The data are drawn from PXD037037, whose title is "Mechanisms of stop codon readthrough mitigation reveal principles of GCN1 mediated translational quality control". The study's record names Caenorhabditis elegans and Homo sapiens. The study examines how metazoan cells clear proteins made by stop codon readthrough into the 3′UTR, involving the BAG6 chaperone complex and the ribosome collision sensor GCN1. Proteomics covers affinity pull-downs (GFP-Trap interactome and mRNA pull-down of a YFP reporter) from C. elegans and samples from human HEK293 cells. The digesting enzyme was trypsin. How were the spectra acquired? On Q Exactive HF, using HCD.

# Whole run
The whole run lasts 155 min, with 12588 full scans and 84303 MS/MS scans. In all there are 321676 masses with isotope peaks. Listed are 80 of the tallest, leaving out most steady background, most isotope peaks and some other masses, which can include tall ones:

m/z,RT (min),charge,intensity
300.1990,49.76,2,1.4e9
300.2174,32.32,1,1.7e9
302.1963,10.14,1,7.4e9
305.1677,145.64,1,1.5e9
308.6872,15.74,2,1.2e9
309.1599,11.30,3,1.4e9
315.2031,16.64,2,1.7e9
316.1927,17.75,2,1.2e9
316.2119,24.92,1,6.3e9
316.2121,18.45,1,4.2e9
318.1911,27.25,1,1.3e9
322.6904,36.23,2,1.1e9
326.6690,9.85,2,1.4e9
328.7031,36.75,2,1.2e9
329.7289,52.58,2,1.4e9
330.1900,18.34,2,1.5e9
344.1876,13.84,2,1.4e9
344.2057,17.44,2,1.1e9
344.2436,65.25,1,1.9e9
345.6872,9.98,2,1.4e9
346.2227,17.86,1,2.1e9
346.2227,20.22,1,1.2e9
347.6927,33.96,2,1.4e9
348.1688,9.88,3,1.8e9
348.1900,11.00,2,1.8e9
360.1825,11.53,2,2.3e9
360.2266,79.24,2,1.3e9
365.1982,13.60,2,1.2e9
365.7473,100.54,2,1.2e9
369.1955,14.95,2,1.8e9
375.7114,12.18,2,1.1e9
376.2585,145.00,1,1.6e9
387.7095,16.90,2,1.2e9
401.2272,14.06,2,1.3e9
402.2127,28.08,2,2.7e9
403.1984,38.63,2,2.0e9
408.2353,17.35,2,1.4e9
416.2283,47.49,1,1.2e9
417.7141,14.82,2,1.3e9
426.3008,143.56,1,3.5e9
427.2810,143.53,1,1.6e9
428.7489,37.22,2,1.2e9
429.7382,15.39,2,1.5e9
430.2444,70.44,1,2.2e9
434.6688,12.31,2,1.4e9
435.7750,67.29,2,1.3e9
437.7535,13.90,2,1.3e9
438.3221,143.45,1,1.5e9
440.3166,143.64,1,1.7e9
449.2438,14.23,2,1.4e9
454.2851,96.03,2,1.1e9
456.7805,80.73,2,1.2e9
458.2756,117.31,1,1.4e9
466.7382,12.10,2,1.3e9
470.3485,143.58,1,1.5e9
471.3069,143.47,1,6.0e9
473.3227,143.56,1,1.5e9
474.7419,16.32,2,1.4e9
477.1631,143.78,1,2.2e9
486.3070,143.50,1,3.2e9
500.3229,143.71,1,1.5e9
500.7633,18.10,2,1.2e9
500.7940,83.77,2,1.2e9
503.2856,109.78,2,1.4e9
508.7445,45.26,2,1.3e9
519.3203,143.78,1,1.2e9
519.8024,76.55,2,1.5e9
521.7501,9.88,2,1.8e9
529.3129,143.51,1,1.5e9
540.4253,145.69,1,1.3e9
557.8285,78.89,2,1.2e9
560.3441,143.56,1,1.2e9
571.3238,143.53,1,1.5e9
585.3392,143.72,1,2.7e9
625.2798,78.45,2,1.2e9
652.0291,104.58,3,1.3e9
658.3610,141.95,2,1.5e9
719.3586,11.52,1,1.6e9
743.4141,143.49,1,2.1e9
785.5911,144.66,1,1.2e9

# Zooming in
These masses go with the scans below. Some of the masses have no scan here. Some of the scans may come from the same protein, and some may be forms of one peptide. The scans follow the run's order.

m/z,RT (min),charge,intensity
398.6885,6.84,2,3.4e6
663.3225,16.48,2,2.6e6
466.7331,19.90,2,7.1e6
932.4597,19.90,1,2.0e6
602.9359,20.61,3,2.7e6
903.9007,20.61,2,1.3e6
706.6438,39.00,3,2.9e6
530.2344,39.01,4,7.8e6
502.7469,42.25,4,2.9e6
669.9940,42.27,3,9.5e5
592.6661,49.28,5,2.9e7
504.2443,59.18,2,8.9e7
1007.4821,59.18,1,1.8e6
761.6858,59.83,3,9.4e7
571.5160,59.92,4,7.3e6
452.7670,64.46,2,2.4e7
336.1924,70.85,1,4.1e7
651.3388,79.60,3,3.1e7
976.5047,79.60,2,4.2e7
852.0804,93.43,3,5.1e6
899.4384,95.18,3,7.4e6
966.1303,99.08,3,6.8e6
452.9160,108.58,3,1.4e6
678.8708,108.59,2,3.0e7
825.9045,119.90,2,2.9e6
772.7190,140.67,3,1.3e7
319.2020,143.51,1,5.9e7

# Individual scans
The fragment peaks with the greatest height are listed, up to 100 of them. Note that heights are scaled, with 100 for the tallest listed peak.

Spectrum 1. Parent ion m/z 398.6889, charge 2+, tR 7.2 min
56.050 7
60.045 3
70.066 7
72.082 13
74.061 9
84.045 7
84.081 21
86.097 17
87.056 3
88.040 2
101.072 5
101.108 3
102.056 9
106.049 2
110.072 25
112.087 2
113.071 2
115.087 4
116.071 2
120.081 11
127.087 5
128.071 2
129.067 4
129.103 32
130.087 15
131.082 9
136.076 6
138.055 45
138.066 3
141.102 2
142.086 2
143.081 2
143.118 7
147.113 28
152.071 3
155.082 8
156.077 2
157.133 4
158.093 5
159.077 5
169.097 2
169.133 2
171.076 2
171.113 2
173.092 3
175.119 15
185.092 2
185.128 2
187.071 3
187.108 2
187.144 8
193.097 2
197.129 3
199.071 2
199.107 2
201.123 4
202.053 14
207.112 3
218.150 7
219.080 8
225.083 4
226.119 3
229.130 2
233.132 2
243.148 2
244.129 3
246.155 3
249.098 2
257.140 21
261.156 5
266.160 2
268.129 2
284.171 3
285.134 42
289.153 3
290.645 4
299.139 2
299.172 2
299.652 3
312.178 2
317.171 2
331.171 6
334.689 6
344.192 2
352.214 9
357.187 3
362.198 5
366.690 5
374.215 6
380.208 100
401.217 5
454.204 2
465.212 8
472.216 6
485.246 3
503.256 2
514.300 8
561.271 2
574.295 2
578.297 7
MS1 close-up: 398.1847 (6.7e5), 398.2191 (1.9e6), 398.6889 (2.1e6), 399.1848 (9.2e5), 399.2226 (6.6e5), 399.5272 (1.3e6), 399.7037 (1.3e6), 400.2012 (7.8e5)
Peak labels: 147.113 -> y1; 261.156 -> y2; 465.212 -> y4; 578.297 -> y5; 219.080 -> b2; 129.103 -> y1-H2O; 130.087 -> y1-NH3; 243.148 -> y2-H2O; 244.129 -> y2-NH3; 344.192 -> y3-CH4SO; 401.217 -> y4-CH4SO; 514.300 -> y5-CH4SO; 561.271 -> y5-NH3; 155.082 -> b2-CH4SO; 366.690 -> p-CH4SO²⁺; 84.081 -> immonium K-NH3; 86.097 -> immonium L/I; 87.056 -> immonium N; 101.108 -> immonium K
Candidate: AM[Oxidation]LGM[Oxidation]NK
ID confidence: weak, 60%
Other candidates: none of these [weak, 40%]

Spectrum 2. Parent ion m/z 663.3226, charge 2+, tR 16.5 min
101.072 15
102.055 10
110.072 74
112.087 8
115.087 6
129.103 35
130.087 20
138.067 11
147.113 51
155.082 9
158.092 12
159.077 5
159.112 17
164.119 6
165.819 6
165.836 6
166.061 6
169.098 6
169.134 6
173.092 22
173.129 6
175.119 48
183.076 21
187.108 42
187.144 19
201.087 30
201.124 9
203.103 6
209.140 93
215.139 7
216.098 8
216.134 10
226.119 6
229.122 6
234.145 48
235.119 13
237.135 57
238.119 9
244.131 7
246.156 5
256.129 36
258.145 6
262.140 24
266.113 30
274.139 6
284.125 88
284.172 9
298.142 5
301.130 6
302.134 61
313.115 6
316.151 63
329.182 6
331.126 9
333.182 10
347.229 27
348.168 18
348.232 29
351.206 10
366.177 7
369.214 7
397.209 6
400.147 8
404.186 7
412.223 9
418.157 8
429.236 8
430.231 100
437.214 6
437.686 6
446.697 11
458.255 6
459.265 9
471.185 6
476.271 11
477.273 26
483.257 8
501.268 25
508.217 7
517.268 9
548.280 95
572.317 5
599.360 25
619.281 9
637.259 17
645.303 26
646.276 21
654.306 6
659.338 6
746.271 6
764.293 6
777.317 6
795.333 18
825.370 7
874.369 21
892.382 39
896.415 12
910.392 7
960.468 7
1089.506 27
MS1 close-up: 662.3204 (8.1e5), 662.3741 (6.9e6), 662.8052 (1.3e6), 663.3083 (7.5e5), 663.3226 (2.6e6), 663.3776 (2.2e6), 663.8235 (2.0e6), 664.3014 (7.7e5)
Peak labels: 147.113 -> y1; 262.140 -> y2; 333.182 -> y3; 430.231 -> y4; 501.268 -> y5; 659.338 -> y7; 960.468 -> y10; 1089.506 -> y11; 237.135 -> b2; 366.177 -> b3; 437.214 -> b4; 825.370 -> b8; 896.415 -> b9; 129.103 -> y1-H2O; 130.087 -> y1-NH3; 244.131 -> y2-H2O; 316.151 -> y3-NH3; 412.223 -> y4-H2O; 483.257 -> y5-H2O; 348.168 -> b3-H2O; 404.186 -> b8-H2O²⁺; 209.140 -> a2; 284.125 -> internal-PAD; 302.134 -> internal-EAT; 102.055 -> immonium E; 110.072 -> immonium H
Candidate: HVEATESAAPADK
ID confidence: very strong, 99%

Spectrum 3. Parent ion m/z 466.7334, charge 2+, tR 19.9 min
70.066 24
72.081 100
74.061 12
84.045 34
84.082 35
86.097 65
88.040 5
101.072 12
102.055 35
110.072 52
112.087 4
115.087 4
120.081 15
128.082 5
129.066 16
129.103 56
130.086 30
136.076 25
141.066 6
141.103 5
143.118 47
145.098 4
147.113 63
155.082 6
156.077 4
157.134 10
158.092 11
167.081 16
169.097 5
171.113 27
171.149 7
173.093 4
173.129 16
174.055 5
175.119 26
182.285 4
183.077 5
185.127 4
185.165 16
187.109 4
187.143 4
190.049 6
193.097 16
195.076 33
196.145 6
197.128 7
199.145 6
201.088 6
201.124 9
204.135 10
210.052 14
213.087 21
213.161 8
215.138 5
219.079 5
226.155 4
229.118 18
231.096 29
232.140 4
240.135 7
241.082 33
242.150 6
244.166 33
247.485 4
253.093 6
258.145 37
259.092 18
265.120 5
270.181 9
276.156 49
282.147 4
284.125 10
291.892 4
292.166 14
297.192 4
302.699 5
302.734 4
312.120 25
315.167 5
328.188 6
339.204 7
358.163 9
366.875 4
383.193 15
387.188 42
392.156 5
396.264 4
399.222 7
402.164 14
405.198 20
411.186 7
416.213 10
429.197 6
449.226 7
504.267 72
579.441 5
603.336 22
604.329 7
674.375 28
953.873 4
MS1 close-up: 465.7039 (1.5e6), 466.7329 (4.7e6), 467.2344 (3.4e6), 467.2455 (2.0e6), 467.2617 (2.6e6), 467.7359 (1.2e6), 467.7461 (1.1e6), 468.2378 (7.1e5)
Peak labels: 147.113 -> y1; 276.156 -> y2; 405.198 -> y3; 504.267 -> y4; 603.336 -> y5; 674.375 -> y6; 259.092 -> b2; 429.197 -> b4; 129.103 -> y1-H2O; 130.086 -> y1-NH3; 258.145 -> y2-H2O; 387.188 -> y3-H2O; 241.082 -> b2-H2O; 312.120 -> b3-H2O; 411.186 -> b4-H2O; 102.055 -> a1; 231.096 -> a2; 270.181 -> internal-AVV; 328.188 -> internal-VVE; 358.163 -> internal-VEE; 399.222 -> internal-EAVV; 72.081 -> immonium V; 84.045 -> immonium E-H2O; 84.082 -> immonium K-NH3
Candidate: EEAVVEEK
ID confidence: very strong, 99%

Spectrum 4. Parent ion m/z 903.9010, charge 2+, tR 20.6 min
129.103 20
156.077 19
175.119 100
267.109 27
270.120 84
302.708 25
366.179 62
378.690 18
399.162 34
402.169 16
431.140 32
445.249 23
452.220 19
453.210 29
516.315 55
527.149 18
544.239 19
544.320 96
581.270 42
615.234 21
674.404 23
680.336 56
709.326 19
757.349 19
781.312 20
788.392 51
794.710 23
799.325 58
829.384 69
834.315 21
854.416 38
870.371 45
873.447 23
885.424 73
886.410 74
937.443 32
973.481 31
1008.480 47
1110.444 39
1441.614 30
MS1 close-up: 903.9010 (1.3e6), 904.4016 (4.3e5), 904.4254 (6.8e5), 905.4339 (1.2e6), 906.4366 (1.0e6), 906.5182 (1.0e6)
Peak labels: 270.120 -> y2; 399.162 -> y3; 615.234 -> y5; 799.325 -> y7; 870.371 -> y8; 1441.614 -> y13; 366.179 -> b3; 453.210 -> b4; 581.270 -> b5; 680.336 -> b6; 937.443 -> b8; 1008.480 -> b9; 781.312 -> y7-H2O; 1110.444 -> y10-NH3
Candidate: VEHSQVQEAPSSEEHN
ID confidence: very strong, 99%

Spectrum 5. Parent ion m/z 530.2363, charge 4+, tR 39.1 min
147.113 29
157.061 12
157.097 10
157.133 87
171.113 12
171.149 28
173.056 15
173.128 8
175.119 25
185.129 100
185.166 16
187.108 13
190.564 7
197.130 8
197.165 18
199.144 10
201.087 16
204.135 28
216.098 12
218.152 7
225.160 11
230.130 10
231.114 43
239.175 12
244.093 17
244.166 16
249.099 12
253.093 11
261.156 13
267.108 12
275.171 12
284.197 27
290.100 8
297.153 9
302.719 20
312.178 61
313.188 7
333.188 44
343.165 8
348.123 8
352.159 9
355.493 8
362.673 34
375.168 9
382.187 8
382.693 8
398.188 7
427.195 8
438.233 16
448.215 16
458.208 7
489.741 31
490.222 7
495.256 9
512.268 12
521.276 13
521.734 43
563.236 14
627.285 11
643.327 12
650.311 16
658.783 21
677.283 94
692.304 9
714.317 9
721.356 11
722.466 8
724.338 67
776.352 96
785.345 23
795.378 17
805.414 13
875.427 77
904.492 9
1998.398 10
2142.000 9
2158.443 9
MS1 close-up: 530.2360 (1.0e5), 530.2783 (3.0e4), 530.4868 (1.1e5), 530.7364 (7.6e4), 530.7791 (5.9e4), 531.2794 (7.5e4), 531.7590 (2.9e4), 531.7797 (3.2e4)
Peak labels: 175.119 -> y1; 312.178 -> y2; 627.285 -> y5; 724.338 -> y6; 362.673 -> y6²⁺; 795.378 -> y7; 398.188 -> y7²⁺; 244.093 -> b2; 343.165 -> b3; 692.304 -> b6; 216.098 -> a2
Candidate: NEVHDPVDGASSDAPAEDHR
ID confidence: strong, 90%
Probable co-eluting peptide: ALVVNDDGTR (2+), giving 185.129 -> b2; 284.197 -> b3; 333.188 -> y3; 448.215 -> y4; 677.283 -> y6; 776.352 -> y7; 875.427 -> y8

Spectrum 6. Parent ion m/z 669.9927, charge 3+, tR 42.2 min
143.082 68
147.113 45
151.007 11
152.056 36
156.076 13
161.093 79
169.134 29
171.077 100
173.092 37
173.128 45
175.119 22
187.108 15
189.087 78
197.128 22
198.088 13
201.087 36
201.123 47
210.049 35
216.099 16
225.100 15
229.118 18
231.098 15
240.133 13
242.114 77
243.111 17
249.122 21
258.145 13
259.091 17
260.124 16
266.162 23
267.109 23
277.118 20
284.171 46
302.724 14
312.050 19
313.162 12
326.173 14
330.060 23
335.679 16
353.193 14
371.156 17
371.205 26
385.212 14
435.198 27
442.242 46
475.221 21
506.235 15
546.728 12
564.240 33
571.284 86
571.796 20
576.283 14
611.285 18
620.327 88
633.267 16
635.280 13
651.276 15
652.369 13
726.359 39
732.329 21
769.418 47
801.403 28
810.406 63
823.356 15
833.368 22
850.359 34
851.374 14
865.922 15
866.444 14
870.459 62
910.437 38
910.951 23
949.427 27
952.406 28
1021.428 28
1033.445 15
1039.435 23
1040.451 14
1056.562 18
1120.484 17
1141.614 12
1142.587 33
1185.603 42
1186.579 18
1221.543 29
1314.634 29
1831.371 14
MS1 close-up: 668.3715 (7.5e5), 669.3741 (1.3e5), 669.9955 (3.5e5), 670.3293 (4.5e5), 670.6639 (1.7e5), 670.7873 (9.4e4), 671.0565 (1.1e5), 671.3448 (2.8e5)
Peak labels: 147.113 -> y1; 284.171 -> y2; 371.205 -> y3; 442.242 -> y4; 571.284 -> y5; 335.679 -> y6²⁺; 769.418 -> y7; 385.212 -> y7²⁺; 870.459 -> y8; 1056.562 -> y10; 1185.603 -> y11; 1314.634 -> y12; 726.359 -> y13²⁺; 810.406 -> y15²⁺; 910.437 -> y17²⁺; 189.087 -> b2; 260.124 -> b3; 823.356 -> b8; 952.406 -> b9; 1039.435 -> b10; 266.162 -> y2-H2O; 353.193 -> y3-H2O; 801.403 -> y15-H2O²⁺; 865.922 -> y16-H2O²⁺; 171.077 -> b2-H2O; 242.114 -> b3-H2O; 371.156 -> b4-H2O; 1021.428 -> b10-H2O; 1120.484 -> b11-H2O; 1221.543 -> b12-H2O; 611.285 -> b12-H2O²⁺; 161.093 -> a2; 173.092 -> internal-TA; 173.128 -> internal-VT-CO; 187.108 -> internal-SV; 201.087 -> internal-AE; 201.123 -> internal-VT; 225.100 -> internal-SH; 229.118 -> internal-VE; 231.098 -> internal-EE-CO; 259.091 -> internal-EE; 267.109 -> internal-HE; 435.198 -> internal-EPAH; 564.240 -> internal-PAHEE; 651.276 -> internal-PAHEES
Candidate: STAEPAHEESVTVVEASHK
ID confidence: very strong, 99%

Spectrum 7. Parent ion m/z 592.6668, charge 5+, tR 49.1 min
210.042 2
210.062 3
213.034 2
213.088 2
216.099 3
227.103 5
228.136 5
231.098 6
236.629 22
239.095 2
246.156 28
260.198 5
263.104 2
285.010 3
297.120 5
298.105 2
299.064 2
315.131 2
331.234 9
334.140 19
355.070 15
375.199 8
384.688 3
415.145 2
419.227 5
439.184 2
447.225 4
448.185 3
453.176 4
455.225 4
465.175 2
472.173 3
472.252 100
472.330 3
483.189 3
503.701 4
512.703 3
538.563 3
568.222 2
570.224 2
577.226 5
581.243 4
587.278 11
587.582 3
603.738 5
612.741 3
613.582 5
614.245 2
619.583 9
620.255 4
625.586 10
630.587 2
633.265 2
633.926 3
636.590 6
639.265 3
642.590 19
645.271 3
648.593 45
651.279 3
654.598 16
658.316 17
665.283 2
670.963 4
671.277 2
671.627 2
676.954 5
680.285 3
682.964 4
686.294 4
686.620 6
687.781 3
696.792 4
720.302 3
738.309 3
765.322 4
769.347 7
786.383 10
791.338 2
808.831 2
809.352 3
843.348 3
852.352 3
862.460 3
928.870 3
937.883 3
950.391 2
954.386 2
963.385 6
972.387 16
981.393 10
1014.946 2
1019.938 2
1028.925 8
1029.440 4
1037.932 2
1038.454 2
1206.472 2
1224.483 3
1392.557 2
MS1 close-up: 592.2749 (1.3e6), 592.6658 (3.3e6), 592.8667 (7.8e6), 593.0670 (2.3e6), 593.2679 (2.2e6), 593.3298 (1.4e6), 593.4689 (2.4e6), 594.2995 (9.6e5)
Peak labels: 246.156 -> y2; 375.199 -> y3; 472.252 -> y4; 236.629 -> y4²⁺; 587.278 -> y5; 658.316 -> y6; 786.383 -> y7; 483.189 -> b4; 570.224 -> b5; 512.703 -> b9²⁺; 577.226 -> b10²⁺; 1224.483 -> b11; 612.741 -> b11²⁺; 1392.557 -> b13; 696.792 -> b13²⁺; 765.322 -> b14²⁺; 937.883 -> b17²⁺; 625.586 -> b17³⁺; 981.393 -> b18²⁺; 654.598 -> b18³⁺; 1037.932 -> b19²⁺; 455.225 -> y4-NH3; 769.347 -> y7-NH3; 384.688 -> y7-H2O²⁺; 465.175 -> b4-H2O; 453.176 -> b8-H2O²⁺; 503.701 -> b9-H2O²⁺; 568.222 -> b10-H2O²⁺; 1206.472 -> b11-H2O; 603.738 -> b11-H2O²⁺; 687.781 -> b13-H2O²⁺; 928.870 -> b17-H2O²⁺; 972.387 -> b18-H2O²⁺; 1028.925 -> b19-H2O²⁺; 231.098 -> a2; 213.088 -> internal-DP; 227.103 -> internal-PE; 228.136 -> internal-VQ; 315.131 -> internal-QAD; 651.279 -> internal-PAHTED
Candidate: EESHSSEHTEAPAHTEDSIVQADPEAR
ID confidence: very strong, 99%

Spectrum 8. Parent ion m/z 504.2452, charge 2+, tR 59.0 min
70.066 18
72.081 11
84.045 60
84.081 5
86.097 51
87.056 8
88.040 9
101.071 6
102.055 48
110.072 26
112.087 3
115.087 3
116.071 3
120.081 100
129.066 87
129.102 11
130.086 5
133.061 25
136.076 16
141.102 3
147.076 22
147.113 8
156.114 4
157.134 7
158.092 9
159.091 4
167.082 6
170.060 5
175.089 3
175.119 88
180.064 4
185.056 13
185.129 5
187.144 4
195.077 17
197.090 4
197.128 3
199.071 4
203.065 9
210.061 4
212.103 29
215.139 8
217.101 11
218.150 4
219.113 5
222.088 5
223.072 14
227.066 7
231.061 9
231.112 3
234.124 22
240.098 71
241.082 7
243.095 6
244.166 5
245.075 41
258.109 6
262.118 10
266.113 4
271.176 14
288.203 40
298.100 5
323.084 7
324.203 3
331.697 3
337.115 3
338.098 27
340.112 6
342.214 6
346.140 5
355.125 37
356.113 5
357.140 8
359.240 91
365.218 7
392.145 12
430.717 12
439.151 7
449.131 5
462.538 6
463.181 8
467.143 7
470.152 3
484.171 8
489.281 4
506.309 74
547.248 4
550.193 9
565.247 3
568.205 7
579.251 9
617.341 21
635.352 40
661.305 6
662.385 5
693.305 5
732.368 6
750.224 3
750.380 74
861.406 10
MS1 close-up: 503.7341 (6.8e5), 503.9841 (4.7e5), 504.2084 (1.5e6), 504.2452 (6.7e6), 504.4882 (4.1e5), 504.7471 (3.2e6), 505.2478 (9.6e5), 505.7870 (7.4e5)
Peak labels: 175.119 -> y1; 288.203 -> y2; 359.240 -> y3; 506.309 -> y4; 635.352 -> y5; 750.380 -> y6; 258.109 -> b2; 158.092 -> y1-NH3; 271.176 -> y2-NH3; 342.214 -> y3-NH3; 489.281 -> y4-NH3; 617.341 -> y5-H2O; 732.368 -> y6-H2O; 861.406 -> y7-NH3; 430.717 -> y7-H2O²⁺; 240.098 -> b2-H2O; 241.082 -> b2-NH3; 355.125 -> b3-H2O; 356.113 -> b3-NH3; 484.171 -> b4-H2O; 102.055 -> a1; 157.134 -> internal-AI-CO; 185.129 -> internal-AI; 219.113 -> internal-FA; 227.066 -> internal-DE-H2O; 245.075 -> internal-DE; 392.145 -> internal-DEF; 463.181 -> internal-DEFA; 84.045 -> immonium E-H2O; 86.097 -> immonium L/I; 88.040 -> immonium D; 101.071 -> immonium Q; 112.087 -> immonium R-NH3; 120.081 -> immonium F
Candidate: EQDEFAIR
ID confidence: very strong, 99%

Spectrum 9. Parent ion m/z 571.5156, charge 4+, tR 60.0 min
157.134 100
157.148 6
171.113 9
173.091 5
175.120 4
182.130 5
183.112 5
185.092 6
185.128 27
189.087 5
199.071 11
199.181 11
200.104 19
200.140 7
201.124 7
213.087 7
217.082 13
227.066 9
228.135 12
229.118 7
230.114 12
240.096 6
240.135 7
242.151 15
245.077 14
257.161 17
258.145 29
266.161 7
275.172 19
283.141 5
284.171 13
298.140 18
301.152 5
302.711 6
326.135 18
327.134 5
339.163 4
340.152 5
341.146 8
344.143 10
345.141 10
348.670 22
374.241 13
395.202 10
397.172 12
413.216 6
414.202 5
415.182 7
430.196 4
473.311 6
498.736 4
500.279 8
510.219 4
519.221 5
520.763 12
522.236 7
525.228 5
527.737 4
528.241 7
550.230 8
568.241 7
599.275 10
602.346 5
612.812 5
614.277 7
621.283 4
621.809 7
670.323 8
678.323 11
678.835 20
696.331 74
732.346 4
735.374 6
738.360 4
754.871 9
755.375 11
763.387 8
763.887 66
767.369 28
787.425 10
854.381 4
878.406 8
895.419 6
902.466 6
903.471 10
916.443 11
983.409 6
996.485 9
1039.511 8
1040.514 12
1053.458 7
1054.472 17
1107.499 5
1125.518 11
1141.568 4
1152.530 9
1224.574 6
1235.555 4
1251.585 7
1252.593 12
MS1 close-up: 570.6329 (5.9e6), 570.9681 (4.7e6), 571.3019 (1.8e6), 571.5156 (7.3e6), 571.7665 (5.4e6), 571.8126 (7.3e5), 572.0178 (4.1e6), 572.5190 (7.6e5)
Peak labels: 284.171 -> y2; 413.216 -> y3; 528.241 -> y4; 599.275 -> y5; 696.331 -> y6; 348.670 -> y6²⁺; 767.369 -> y7; 895.419 -> y8; 996.485 -> y9; 498.736 -> y9²⁺; 1125.518 -> y10; 1224.574 -> y11; 245.077 -> b2; 344.143 -> b3; 415.182 -> b4; 614.277 -> b6; 266.161 -> y2-H2O; 395.202 -> y3-H2O; 678.323 -> y6-H2O; 340.152 -> y6-NH3²⁺; 878.406 -> y8-NH3; 1107.499 -> y10-H2O; 732.346 -> y13-H2O²⁺; 227.066 -> b2-H2O; 326.135 -> b3-H2O; 397.172 -> b4-H2O; 525.228 -> b5-H2O; 217.082 -> a2; 240.135 -> internal-APA; 283.141 -> internal-QAT-H2O; 301.152 -> internal-QAT; 345.141 -> internal-SEQ; 430.196 -> internal-ETQA
Candidate: EDVAQATSEQVETQAPADEHK
ID confidence: very strong, 99%
Probable co-eluting peptide: ALGLNTTHDNAEVVQK (3+), giving 185.128 -> b2; 242.151 -> b3; 275.172 -> y2; 374.241 -> y3; 473.311 -> y4; 602.346 -> y5; 787.425 -> y7; 1039.511 -> y9

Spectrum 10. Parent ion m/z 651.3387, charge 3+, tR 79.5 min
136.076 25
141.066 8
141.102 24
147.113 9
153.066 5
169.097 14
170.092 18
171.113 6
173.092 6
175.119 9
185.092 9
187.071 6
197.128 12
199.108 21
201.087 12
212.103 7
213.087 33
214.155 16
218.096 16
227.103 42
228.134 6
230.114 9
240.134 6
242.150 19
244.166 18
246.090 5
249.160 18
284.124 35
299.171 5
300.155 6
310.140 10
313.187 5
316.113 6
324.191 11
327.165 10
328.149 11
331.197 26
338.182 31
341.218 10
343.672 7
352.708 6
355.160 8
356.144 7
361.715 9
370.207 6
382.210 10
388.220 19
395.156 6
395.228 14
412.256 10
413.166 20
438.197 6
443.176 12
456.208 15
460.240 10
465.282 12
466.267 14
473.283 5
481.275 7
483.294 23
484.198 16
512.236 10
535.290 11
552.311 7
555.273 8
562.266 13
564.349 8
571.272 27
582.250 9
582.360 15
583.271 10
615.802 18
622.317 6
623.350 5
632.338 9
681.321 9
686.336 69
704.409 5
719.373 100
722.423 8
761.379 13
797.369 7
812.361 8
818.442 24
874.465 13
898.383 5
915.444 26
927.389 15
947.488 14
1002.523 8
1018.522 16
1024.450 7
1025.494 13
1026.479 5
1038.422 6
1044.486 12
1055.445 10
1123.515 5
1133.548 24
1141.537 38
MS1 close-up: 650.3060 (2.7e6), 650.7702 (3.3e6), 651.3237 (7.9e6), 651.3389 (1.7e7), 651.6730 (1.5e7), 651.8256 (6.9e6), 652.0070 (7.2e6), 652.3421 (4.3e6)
Peak labels: 147.113 -> y1; 244.166 -> y2; 331.197 -> y3; 460.240 -> y4; 686.336 -> y6; 343.672 -> y6²⁺; 915.444 -> y8; 1044.486 -> y9; 1141.537 -> y10; 571.272 -> y10²⁺; 242.150 -> b2; 341.218 -> b3; 412.256 -> b4; 483.294 -> b5; 582.360 -> b6; 313.187 -> y3-H2O; 797.369 -> y7-NH3; 1026.479 -> y9-H2O; 562.266 -> y10-H2O²⁺; 324.191 -> b3-NH3; 395.228 -> b4-NH3; 465.282 -> b5-H2O; 466.267 -> b5-NH3; 564.349 -> b6-H2O; 722.423 -> b8-H2O; 214.155 -> a2; 212.103 -> internal-ASA-H2O; 230.114 -> internal-ASA; 310.140 -> internal-PET-H2O; 327.165 -> internal-TQP; 328.149 -> internal-PET; 355.160 -> internal-QPE; 356.144 -> internal-PEE; 443.176 -> internal-PEES; 456.208 -> internal-PETQ
Candidate: QIVAAVASAPETQPEESPK
ID confidence: very strong, 99%
Probable co-eluting peptide: EAVQLESLEQR (2+), giving 175.119 -> y1; 201.087 -> b2; 300.155 -> b3; 632.338 -> y5; 761.379 -> y6; 874.465 -> y7; 1002.523 -> y8

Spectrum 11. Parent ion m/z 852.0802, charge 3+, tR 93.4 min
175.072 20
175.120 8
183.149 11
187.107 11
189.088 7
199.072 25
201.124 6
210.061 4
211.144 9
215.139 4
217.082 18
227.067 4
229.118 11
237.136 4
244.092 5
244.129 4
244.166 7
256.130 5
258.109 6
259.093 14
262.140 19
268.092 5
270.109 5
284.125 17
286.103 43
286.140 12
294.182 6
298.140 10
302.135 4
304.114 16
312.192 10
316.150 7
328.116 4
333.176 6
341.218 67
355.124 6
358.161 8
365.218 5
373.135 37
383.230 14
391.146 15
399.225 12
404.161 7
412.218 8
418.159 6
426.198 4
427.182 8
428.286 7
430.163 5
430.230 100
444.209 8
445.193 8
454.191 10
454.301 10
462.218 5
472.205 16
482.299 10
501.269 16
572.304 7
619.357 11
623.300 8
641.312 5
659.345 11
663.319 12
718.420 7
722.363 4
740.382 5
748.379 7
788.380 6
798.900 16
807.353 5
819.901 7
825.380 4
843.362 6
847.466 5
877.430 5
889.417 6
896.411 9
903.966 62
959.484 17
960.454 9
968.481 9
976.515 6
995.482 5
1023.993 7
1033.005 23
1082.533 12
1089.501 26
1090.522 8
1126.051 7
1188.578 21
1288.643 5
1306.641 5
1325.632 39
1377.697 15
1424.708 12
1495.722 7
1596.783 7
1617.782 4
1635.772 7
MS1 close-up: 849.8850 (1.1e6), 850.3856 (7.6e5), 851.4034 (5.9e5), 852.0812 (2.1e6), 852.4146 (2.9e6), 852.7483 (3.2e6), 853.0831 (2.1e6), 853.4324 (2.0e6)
Against scan 2, the neutral mass is about 1228.59 Da heavier. Recurring here: scan 2's y2, y3, y4, y5, y7, y10 and y11.
Peak labels: 262.140 -> y2; 333.176 -> y3; 430.230 -> y4; 501.269 -> y5; 572.304 -> y6; 659.345 -> y7; 788.380 -> y8; 889.417 -> y9; 960.454 -> y10; 1089.501 -> y11; 1188.578 -> y12; 1325.632 -> y13; 663.319 -> y13²⁺; 1424.708 -> y14; 1495.722 -> y15; 748.379 -> y15²⁺; 1596.783 -> y16; 798.900 -> y16²⁺; 903.966 -> y18²⁺; 968.481 -> y19²⁺; 1033.005 -> y20²⁺; 1082.533 -> y21²⁺; 1126.051 -> y22²⁺; 175.072 -> b2; 304.114 -> b3; 391.146 -> b4; 244.129 -> y2-H2O; 316.150 -> y3-NH3; 412.218 -> y4-H2O; 641.312 -> y7-H2O; 959.484 -> y19-H2O²⁺; 1023.993 -> y20-H2O²⁺; 286.103 -> b3-H2O; 373.135 -> b4-H2O; 472.205 -> b5-H2O; 183.149 -> internal-PI-CO; 187.107 -> internal-SV; 189.088 -> internal-SE-CO; 199.072 -> internal-SE-H2O; 201.124 -> internal-VE-CO; 211.144 -> internal-PI; 215.139 -> internal-IT; 217.082 -> internal-SE; 229.118 -> internal-VE; 237.136 -> internal-VH; 259.093 -> internal-EE; 284.125 -> internal-PAD; 294.182 -> internal-PIT-H2O; 302.135 -> internal-EAT; 312.192 -> internal-PIT; 358.161 -> internal-VEE; 383.230 -> internal-PITA; 445.193 -> internal-ESVE; 482.299 -> internal-PITAV; 619.357 -> internal-PITAVH
Candidate: SSESVEEPITAVHVEATESAAPADK
ID confidence: very strong, 99%

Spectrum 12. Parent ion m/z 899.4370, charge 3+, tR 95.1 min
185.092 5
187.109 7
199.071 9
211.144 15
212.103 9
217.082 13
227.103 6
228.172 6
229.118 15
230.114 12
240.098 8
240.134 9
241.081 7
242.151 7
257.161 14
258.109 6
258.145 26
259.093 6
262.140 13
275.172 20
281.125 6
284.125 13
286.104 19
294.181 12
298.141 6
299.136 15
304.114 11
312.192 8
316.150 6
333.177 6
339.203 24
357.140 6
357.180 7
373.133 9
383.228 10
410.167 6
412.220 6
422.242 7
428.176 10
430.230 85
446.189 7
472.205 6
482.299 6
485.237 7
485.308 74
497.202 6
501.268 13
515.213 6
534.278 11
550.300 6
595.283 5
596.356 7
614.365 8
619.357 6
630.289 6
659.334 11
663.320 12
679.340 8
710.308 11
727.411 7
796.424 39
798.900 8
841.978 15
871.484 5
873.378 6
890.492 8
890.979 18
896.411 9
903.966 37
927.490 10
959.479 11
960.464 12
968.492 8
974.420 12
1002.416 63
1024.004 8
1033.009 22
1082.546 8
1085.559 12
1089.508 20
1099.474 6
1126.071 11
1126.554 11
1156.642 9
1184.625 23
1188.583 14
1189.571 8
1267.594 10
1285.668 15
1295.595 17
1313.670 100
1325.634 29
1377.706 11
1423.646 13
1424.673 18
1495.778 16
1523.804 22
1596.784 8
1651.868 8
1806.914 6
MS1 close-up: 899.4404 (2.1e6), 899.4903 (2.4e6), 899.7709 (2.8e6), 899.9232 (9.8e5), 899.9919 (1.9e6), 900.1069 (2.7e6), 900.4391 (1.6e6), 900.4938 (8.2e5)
Against scan 11, this peptide measures about 142.07 Da heavier. Shared peaks include scan 11's y13, y13²⁺, y16, y16²⁺, y18²⁺, y19²⁺, y20²⁺ and y21²⁺. Moved by the same mass: scan 11's b3 to 446.189 (b5 here).
Peak labels: 262.140 -> y2; 333.177 -> y3; 430.230 -> y4; 501.268 -> y5; 659.334 -> y7; 960.464 -> y10; 1089.508 -> y11; 1188.583 -> y12; 1325.634 -> y13; 663.320 -> y13²⁺; 1596.784 -> y16; 798.900 -> y16²⁺; 1806.914 -> y18; 903.966 -> y18²⁺; 968.492 -> y19²⁺; 1033.009 -> y20²⁺; 1082.546 -> y21²⁺; 230.114 -> b3; 446.189 -> b5; 316.150 -> y3-NH3; 412.220 -> y4-H2O; 959.479 -> y19-H2O²⁺; 1024.004 -> y20-H2O²⁺; 212.103 -> b3-H2O; 299.136 -> b4-H2O; 428.176 -> b5-H2O; 515.213 -> b6-H2O; 240.134 -> internal-AAP; 284.125 -> internal-PAD; 286.104 -> internal-SSE-H2O; 294.181 -> internal-PIT-H2O; 304.114 -> internal-SSE; 312.192 -> internal-PIT; 383.228 -> internal-PITA; 482.299 -> internal-PITAV; 619.357 -> internal-PITAVH
Candidate: AASSESVEEPITAVHVEATESAAPADK
ID confidence: very strong, 99%

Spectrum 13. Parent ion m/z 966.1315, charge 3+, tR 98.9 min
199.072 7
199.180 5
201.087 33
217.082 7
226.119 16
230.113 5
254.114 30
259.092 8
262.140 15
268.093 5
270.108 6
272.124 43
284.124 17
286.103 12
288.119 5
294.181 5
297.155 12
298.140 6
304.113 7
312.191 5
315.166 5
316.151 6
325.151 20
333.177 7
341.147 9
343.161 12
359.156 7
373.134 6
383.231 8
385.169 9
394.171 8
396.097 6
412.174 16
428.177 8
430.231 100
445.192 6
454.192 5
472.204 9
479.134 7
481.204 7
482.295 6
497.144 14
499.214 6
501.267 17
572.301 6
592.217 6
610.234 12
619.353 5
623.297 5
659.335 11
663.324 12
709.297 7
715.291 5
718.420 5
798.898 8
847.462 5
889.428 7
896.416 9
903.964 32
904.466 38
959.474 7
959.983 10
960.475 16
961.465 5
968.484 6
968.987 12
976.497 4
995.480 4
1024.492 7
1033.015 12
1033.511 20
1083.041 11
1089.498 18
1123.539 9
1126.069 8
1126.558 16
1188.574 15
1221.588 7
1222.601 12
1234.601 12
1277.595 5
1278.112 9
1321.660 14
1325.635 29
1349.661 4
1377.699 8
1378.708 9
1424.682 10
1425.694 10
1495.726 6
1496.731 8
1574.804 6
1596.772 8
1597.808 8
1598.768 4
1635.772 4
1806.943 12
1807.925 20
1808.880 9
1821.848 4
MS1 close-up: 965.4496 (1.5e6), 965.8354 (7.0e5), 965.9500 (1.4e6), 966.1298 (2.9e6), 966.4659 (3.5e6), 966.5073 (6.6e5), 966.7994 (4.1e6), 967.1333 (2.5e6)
Relative to scan 12, this peptide measures about 200.08 Da heavier. Shared peaks include that scan's y13, y13²⁺, y16, y16²⁺, y18, y18²⁺, y19²⁺ and y20²⁺.
Peak labels: 262.140 -> y2; 333.177 -> y3; 430.231 -> y4; 501.267 -> y5; 572.301 -> y6; 659.335 -> y7; 889.428 -> y9; 960.475 -> y10; 1089.498 -> y11; 1188.574 -> y12; 1325.635 -> y13; 663.324 -> y13²⁺; 1424.682 -> y14; 1495.726 -> y15; 1596.772 -> y16; 798.898 -> y16²⁺; 1806.943 -> y18; 903.964 -> y18²⁺; 968.484 -> y19²⁺; 1033.015 -> y20²⁺; 1126.069 -> y22²⁺; 1277.595 -> y25²⁺; 201.087 -> b2; 272.124 -> b3; 343.161 -> b4; 315.166 -> y3-H2O; 316.151 -> y3-NH3; 959.474 -> y19-H2O²⁺; 959.983 -> y19-NH3²⁺; 1024.492 -> y20-NH3²⁺; 254.114 -> b3-H2O; 325.151 -> b4-H2O; 499.214 -> b6-H2O; 715.291 -> b8-H2O; 995.480 -> b20-H2O²⁺; 199.072 -> internal-SE-H2O; 217.082 -> internal-SE; 230.113 -> internal-AAS; 259.092 -> internal-EE; 270.108 -> internal-ESA-H2O; 284.124 -> internal-PAD; 286.103 -> internal-SSE-H2O; 288.119 -> internal-ESA; 294.181 -> internal-PIT-H2O; 304.113 -> internal-SSE; 312.191 -> internal-PIT; 359.156 -> internal-ESAA; 383.231 -> internal-PITA; 445.192 -> internal-ESVE; 482.295 -> internal-PITAV; 619.353 -> internal-PITAVH; 904.466 -> y18²⁺ 13C; 968.987 -> y19²⁺ 13C; 1033.511 -> y20²⁺ 13C; 1425.694 -> y14 13C; 1496.731 -> y15 13C
Candidate: EAAASSESVEEPITAVHVEATESAAPADK
ID confidence: very strong, 99%

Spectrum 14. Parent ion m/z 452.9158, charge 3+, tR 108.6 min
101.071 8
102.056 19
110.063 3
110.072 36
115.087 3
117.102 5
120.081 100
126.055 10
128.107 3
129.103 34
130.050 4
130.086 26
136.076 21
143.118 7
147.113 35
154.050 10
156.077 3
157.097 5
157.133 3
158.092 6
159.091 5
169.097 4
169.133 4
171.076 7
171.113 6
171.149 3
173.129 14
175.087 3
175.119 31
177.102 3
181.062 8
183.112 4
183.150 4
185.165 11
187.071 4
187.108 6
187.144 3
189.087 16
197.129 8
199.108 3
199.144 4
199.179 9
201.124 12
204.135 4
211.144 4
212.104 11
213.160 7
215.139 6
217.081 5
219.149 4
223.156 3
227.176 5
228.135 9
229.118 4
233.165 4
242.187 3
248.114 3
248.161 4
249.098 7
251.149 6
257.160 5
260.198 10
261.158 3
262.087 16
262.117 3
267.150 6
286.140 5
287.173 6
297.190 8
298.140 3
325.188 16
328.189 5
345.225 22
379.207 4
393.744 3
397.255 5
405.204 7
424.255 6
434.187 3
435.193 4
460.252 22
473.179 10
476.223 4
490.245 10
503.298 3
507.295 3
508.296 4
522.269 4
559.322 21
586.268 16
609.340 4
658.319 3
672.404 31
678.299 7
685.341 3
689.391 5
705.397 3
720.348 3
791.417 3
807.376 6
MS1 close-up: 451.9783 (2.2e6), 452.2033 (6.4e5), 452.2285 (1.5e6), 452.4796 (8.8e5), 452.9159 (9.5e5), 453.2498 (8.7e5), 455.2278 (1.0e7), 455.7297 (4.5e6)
Peak labels: 175.119 -> y1; 345.225 -> y3; 460.252 -> y4; 559.322 -> y5; 672.404 -> y6; 262.087 -> b2; 473.179 -> b4; 586.268 -> b5; 685.341 -> b6; 158.092 -> y1-NH3; 257.160 -> y2-NH3; 328.189 -> y6-NH3²⁺; 522.269 -> b5-CH4SO; 286.140 -> internal-VDA; 325.188 -> internal-PNI; 424.255 -> internal-PNIV
Candidate: NM[Oxidation]PNIVLVDAVR
ID confidence: very strong, 99%

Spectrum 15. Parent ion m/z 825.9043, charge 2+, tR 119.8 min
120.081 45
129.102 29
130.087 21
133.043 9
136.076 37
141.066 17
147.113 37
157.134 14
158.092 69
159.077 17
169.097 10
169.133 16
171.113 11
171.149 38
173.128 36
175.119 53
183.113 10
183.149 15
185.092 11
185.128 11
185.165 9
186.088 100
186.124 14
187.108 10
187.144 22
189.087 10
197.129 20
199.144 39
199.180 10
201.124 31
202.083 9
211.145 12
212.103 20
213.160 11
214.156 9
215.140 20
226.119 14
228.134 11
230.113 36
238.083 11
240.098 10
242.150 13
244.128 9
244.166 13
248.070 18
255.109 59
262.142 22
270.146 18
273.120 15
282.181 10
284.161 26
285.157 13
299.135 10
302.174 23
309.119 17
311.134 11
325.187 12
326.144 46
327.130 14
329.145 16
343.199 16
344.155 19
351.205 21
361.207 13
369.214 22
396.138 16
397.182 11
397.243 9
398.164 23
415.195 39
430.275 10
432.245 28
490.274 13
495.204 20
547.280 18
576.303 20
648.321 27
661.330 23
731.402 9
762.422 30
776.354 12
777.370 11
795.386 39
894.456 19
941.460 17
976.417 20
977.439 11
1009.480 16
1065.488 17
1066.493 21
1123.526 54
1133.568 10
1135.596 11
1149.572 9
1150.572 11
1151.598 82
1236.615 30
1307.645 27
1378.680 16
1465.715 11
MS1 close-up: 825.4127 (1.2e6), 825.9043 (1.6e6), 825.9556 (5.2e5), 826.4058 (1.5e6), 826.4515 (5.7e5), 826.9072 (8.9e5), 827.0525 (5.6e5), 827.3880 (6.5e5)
Peak labels: 147.113 -> y1; 262.142 -> y2; 361.207 -> y3; 432.245 -> y4; 547.280 -> y5; 648.321 -> y6; 795.386 -> y7; 894.456 -> y8; 1009.480 -> y9; 1123.526 -> y10; 1236.615 -> y11; 1307.645 -> y12; 1378.680 -> y13; 1465.715 -> y14; 186.088 -> b2; 273.120 -> b3; 344.155 -> b4; 415.195 -> b5; 129.102 -> y1-H2O; 130.087 -> y1-NH3; 244.128 -> y2-H2O; 343.199 -> y3-H2O; 777.370 -> y7-H2O; 255.109 -> b3-H2O; 326.144 -> b4-H2O; 327.130 -> b4-NH3; 397.182 -> b5-H2O; 398.164 -> b5-NH3; 158.092 -> a2; 141.066 -> internal-AS-H2O; 157.134 -> internal-AI-CO; 159.077 -> internal-AS; 171.113 -> internal-AV; 185.128 -> internal-AI; 212.103 -> internal-ASA-H2O; 228.134 -> internal-IN; 230.113 -> internal-ASA; 329.145 -> internal-NDV; 120.081 -> immonium F
Candidate: NASAAINDVFTDAVDK
ID confidence: very strong, 99%

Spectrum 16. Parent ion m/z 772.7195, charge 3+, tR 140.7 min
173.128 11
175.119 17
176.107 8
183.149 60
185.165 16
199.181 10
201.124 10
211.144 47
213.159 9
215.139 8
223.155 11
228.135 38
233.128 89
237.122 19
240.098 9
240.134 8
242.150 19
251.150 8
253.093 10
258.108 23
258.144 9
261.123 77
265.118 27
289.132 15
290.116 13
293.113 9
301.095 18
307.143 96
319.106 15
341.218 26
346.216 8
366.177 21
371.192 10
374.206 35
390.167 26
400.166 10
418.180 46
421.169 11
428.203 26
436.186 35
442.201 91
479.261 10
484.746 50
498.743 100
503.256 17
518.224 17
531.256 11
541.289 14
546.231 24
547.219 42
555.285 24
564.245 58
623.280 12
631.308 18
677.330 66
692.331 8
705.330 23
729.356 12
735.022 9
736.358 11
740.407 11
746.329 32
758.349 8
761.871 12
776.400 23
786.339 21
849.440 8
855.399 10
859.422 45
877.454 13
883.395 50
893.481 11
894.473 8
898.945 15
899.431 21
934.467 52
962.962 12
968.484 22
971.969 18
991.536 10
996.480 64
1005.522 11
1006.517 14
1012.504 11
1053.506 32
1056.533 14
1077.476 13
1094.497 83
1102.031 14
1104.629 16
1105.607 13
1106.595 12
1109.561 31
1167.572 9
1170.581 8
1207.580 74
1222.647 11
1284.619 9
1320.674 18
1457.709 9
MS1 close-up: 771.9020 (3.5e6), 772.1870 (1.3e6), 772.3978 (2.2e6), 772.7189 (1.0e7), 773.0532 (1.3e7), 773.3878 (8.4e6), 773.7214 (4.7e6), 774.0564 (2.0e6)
Peak labels: 307.143 -> y2; 436.186 -> y3; 564.245 -> y4; 677.330 -> y5; 776.400 -> y6; 877.454 -> y7; 934.467 -> y8; 1094.497 -> y9; 1207.580 -> y10; 1320.674 -> y11; 971.969 -> y16²⁺; 1053.506 -> y17²⁺; 1102.031 -> y18²⁺; 735.022 -> y18³⁺; 211.144 -> b2; 374.206 -> b3; 503.256 -> b4; 631.308 -> b5; 859.422 -> b7; 996.480 -> b8; 498.743 -> b8²⁺; 1109.561 -> b9; 555.285 -> b9²⁺; 1222.647 -> b10; 289.132 -> y2-H2O; 290.116 -> y2-NH3; 418.180 -> y3-H2O; 546.231 -> y4-H2O; 547.219 -> y4-NH3; 1077.476 -> y9-NH3; 898.945 -> y15-NH3²⁺; 962.962 -> y16-H2O²⁺; 761.871 -> b13-H2O²⁺; 183.149 -> a2; 346.216 -> a3; 968.484 -> a8; 173.128 -> internal-TV-CO; 185.165 -> internal-VI-CO; 201.124 -> internal-TV; 213.159 -> internal-VI; 223.155 -> internal-HI-CO; 233.128 -> internal-PY-CO; 240.098 -> internal-EQ-H2O; 240.134 -> internal-GTV-H2O; 242.150 -> internal-QL; 251.150 -> internal-HI; 253.093 -> internal-DH; 258.108 -> internal-EQ; 258.144 -> internal-GTV; 261.123 -> internal-PY; 265.118 -> internal-YE-CO; 293.113 -> internal-YE; 301.095 -> internal-C[Carbamidomethyl]GT-H2O; 319.106 -> internal-C[Carbamidomethyl]GT; 341.218 -> internal-VIQ; 366.177 -> internal-LDH; 371.192 -> internal-EQL; 390.167 -> internal-PYE; 421.169 -> internal-YEQ; 479.261 -> internal-LDHI; 518.224 -> internal-PYEQ
Candidate: LPYEQLDHIIC[Carbamidomethyl]GTVIQEC[Carbamidomethyl]K
ID confidence: very strong, 99%

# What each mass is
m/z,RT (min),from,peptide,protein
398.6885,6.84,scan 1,AM[Oxidation]LGM[Oxidation]NK (uncertain),"hadb-1, if the peptide is right"
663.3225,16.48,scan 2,HVEATESAAPADK,lec-2
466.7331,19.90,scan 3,EEAVVEEK,lec-2
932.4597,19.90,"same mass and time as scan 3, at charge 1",EEAVVEEK,lec-2
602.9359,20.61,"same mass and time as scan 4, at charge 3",VEHSQVQEAPSSEEHN,lec-2
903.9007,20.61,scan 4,VEHSQVQEAPSSEEHN,lec-2
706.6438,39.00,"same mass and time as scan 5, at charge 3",NEVHDPVDGASSDAPAEDHR,lec-2
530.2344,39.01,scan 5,NEVHDPVDGASSDAPAEDHR,lec-2
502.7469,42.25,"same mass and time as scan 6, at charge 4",STAEPAHEESVTVVEASHK,lec-2
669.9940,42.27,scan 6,STAEPAHEESVTVVEASHK,lec-2
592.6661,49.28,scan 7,EESHSSEHTEAPAHTEDSIVQADPEAR,lec-2
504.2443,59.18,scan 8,EQDEFAIR,hadb-1
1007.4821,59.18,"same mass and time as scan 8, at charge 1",EQDEFAIR,hadb-1
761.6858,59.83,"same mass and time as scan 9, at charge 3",EDVAQATSEQVETQAPADEHK,lec-2
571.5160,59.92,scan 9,EDVAQATSEQVETQAPADEHK,lec-2
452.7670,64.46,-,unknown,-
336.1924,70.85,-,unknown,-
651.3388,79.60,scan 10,QIVAAVASAPETQPEESPK,lec-2
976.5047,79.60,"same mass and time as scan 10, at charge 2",QIVAAVASAPETQPEESPK,lec-2
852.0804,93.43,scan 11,SSESVEEPITAVHVEATESAAPADK,lec-2
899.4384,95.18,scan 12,AASSESVEEPITAVHVEATESAAPADK,lec-2
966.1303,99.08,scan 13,EAAASSESVEEPITAVHVEATESAAPADK,lec-2
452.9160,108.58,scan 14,NM[Oxidation]PNIVLVDAVR,hadb-1
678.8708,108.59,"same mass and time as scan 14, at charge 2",NM[Oxidation]PNIVLVDAVR,hadb-1
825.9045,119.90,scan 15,NASAAINDVFTDAVDK,lec-2
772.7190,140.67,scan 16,LPYEQLDHIIC[Carbamidomethyl]GTVIQEC[Carbamidomethyl]K,hadb-1
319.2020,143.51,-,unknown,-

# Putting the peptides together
- Scans 2, 3, 4, 5, 6, 7, 9, 10, 11, 12, 13 and 15: 12 peptides of 32 kDa GBP (lec-2, Q20684). These scans cover residues 52-67, 87-94, 168-194, 420-468, 521-541, 775-793, 913-928 and 942-960 of its 1245 residues.
- Scans 8, 14 and 16: 3 peptides of Probable 3-ketoacyl-CoA thiolase (hadb-1, P34255). These scans cover residues 22-33, 65-83 and 212-219 of its 448 residues. Scan 1 may belong here too.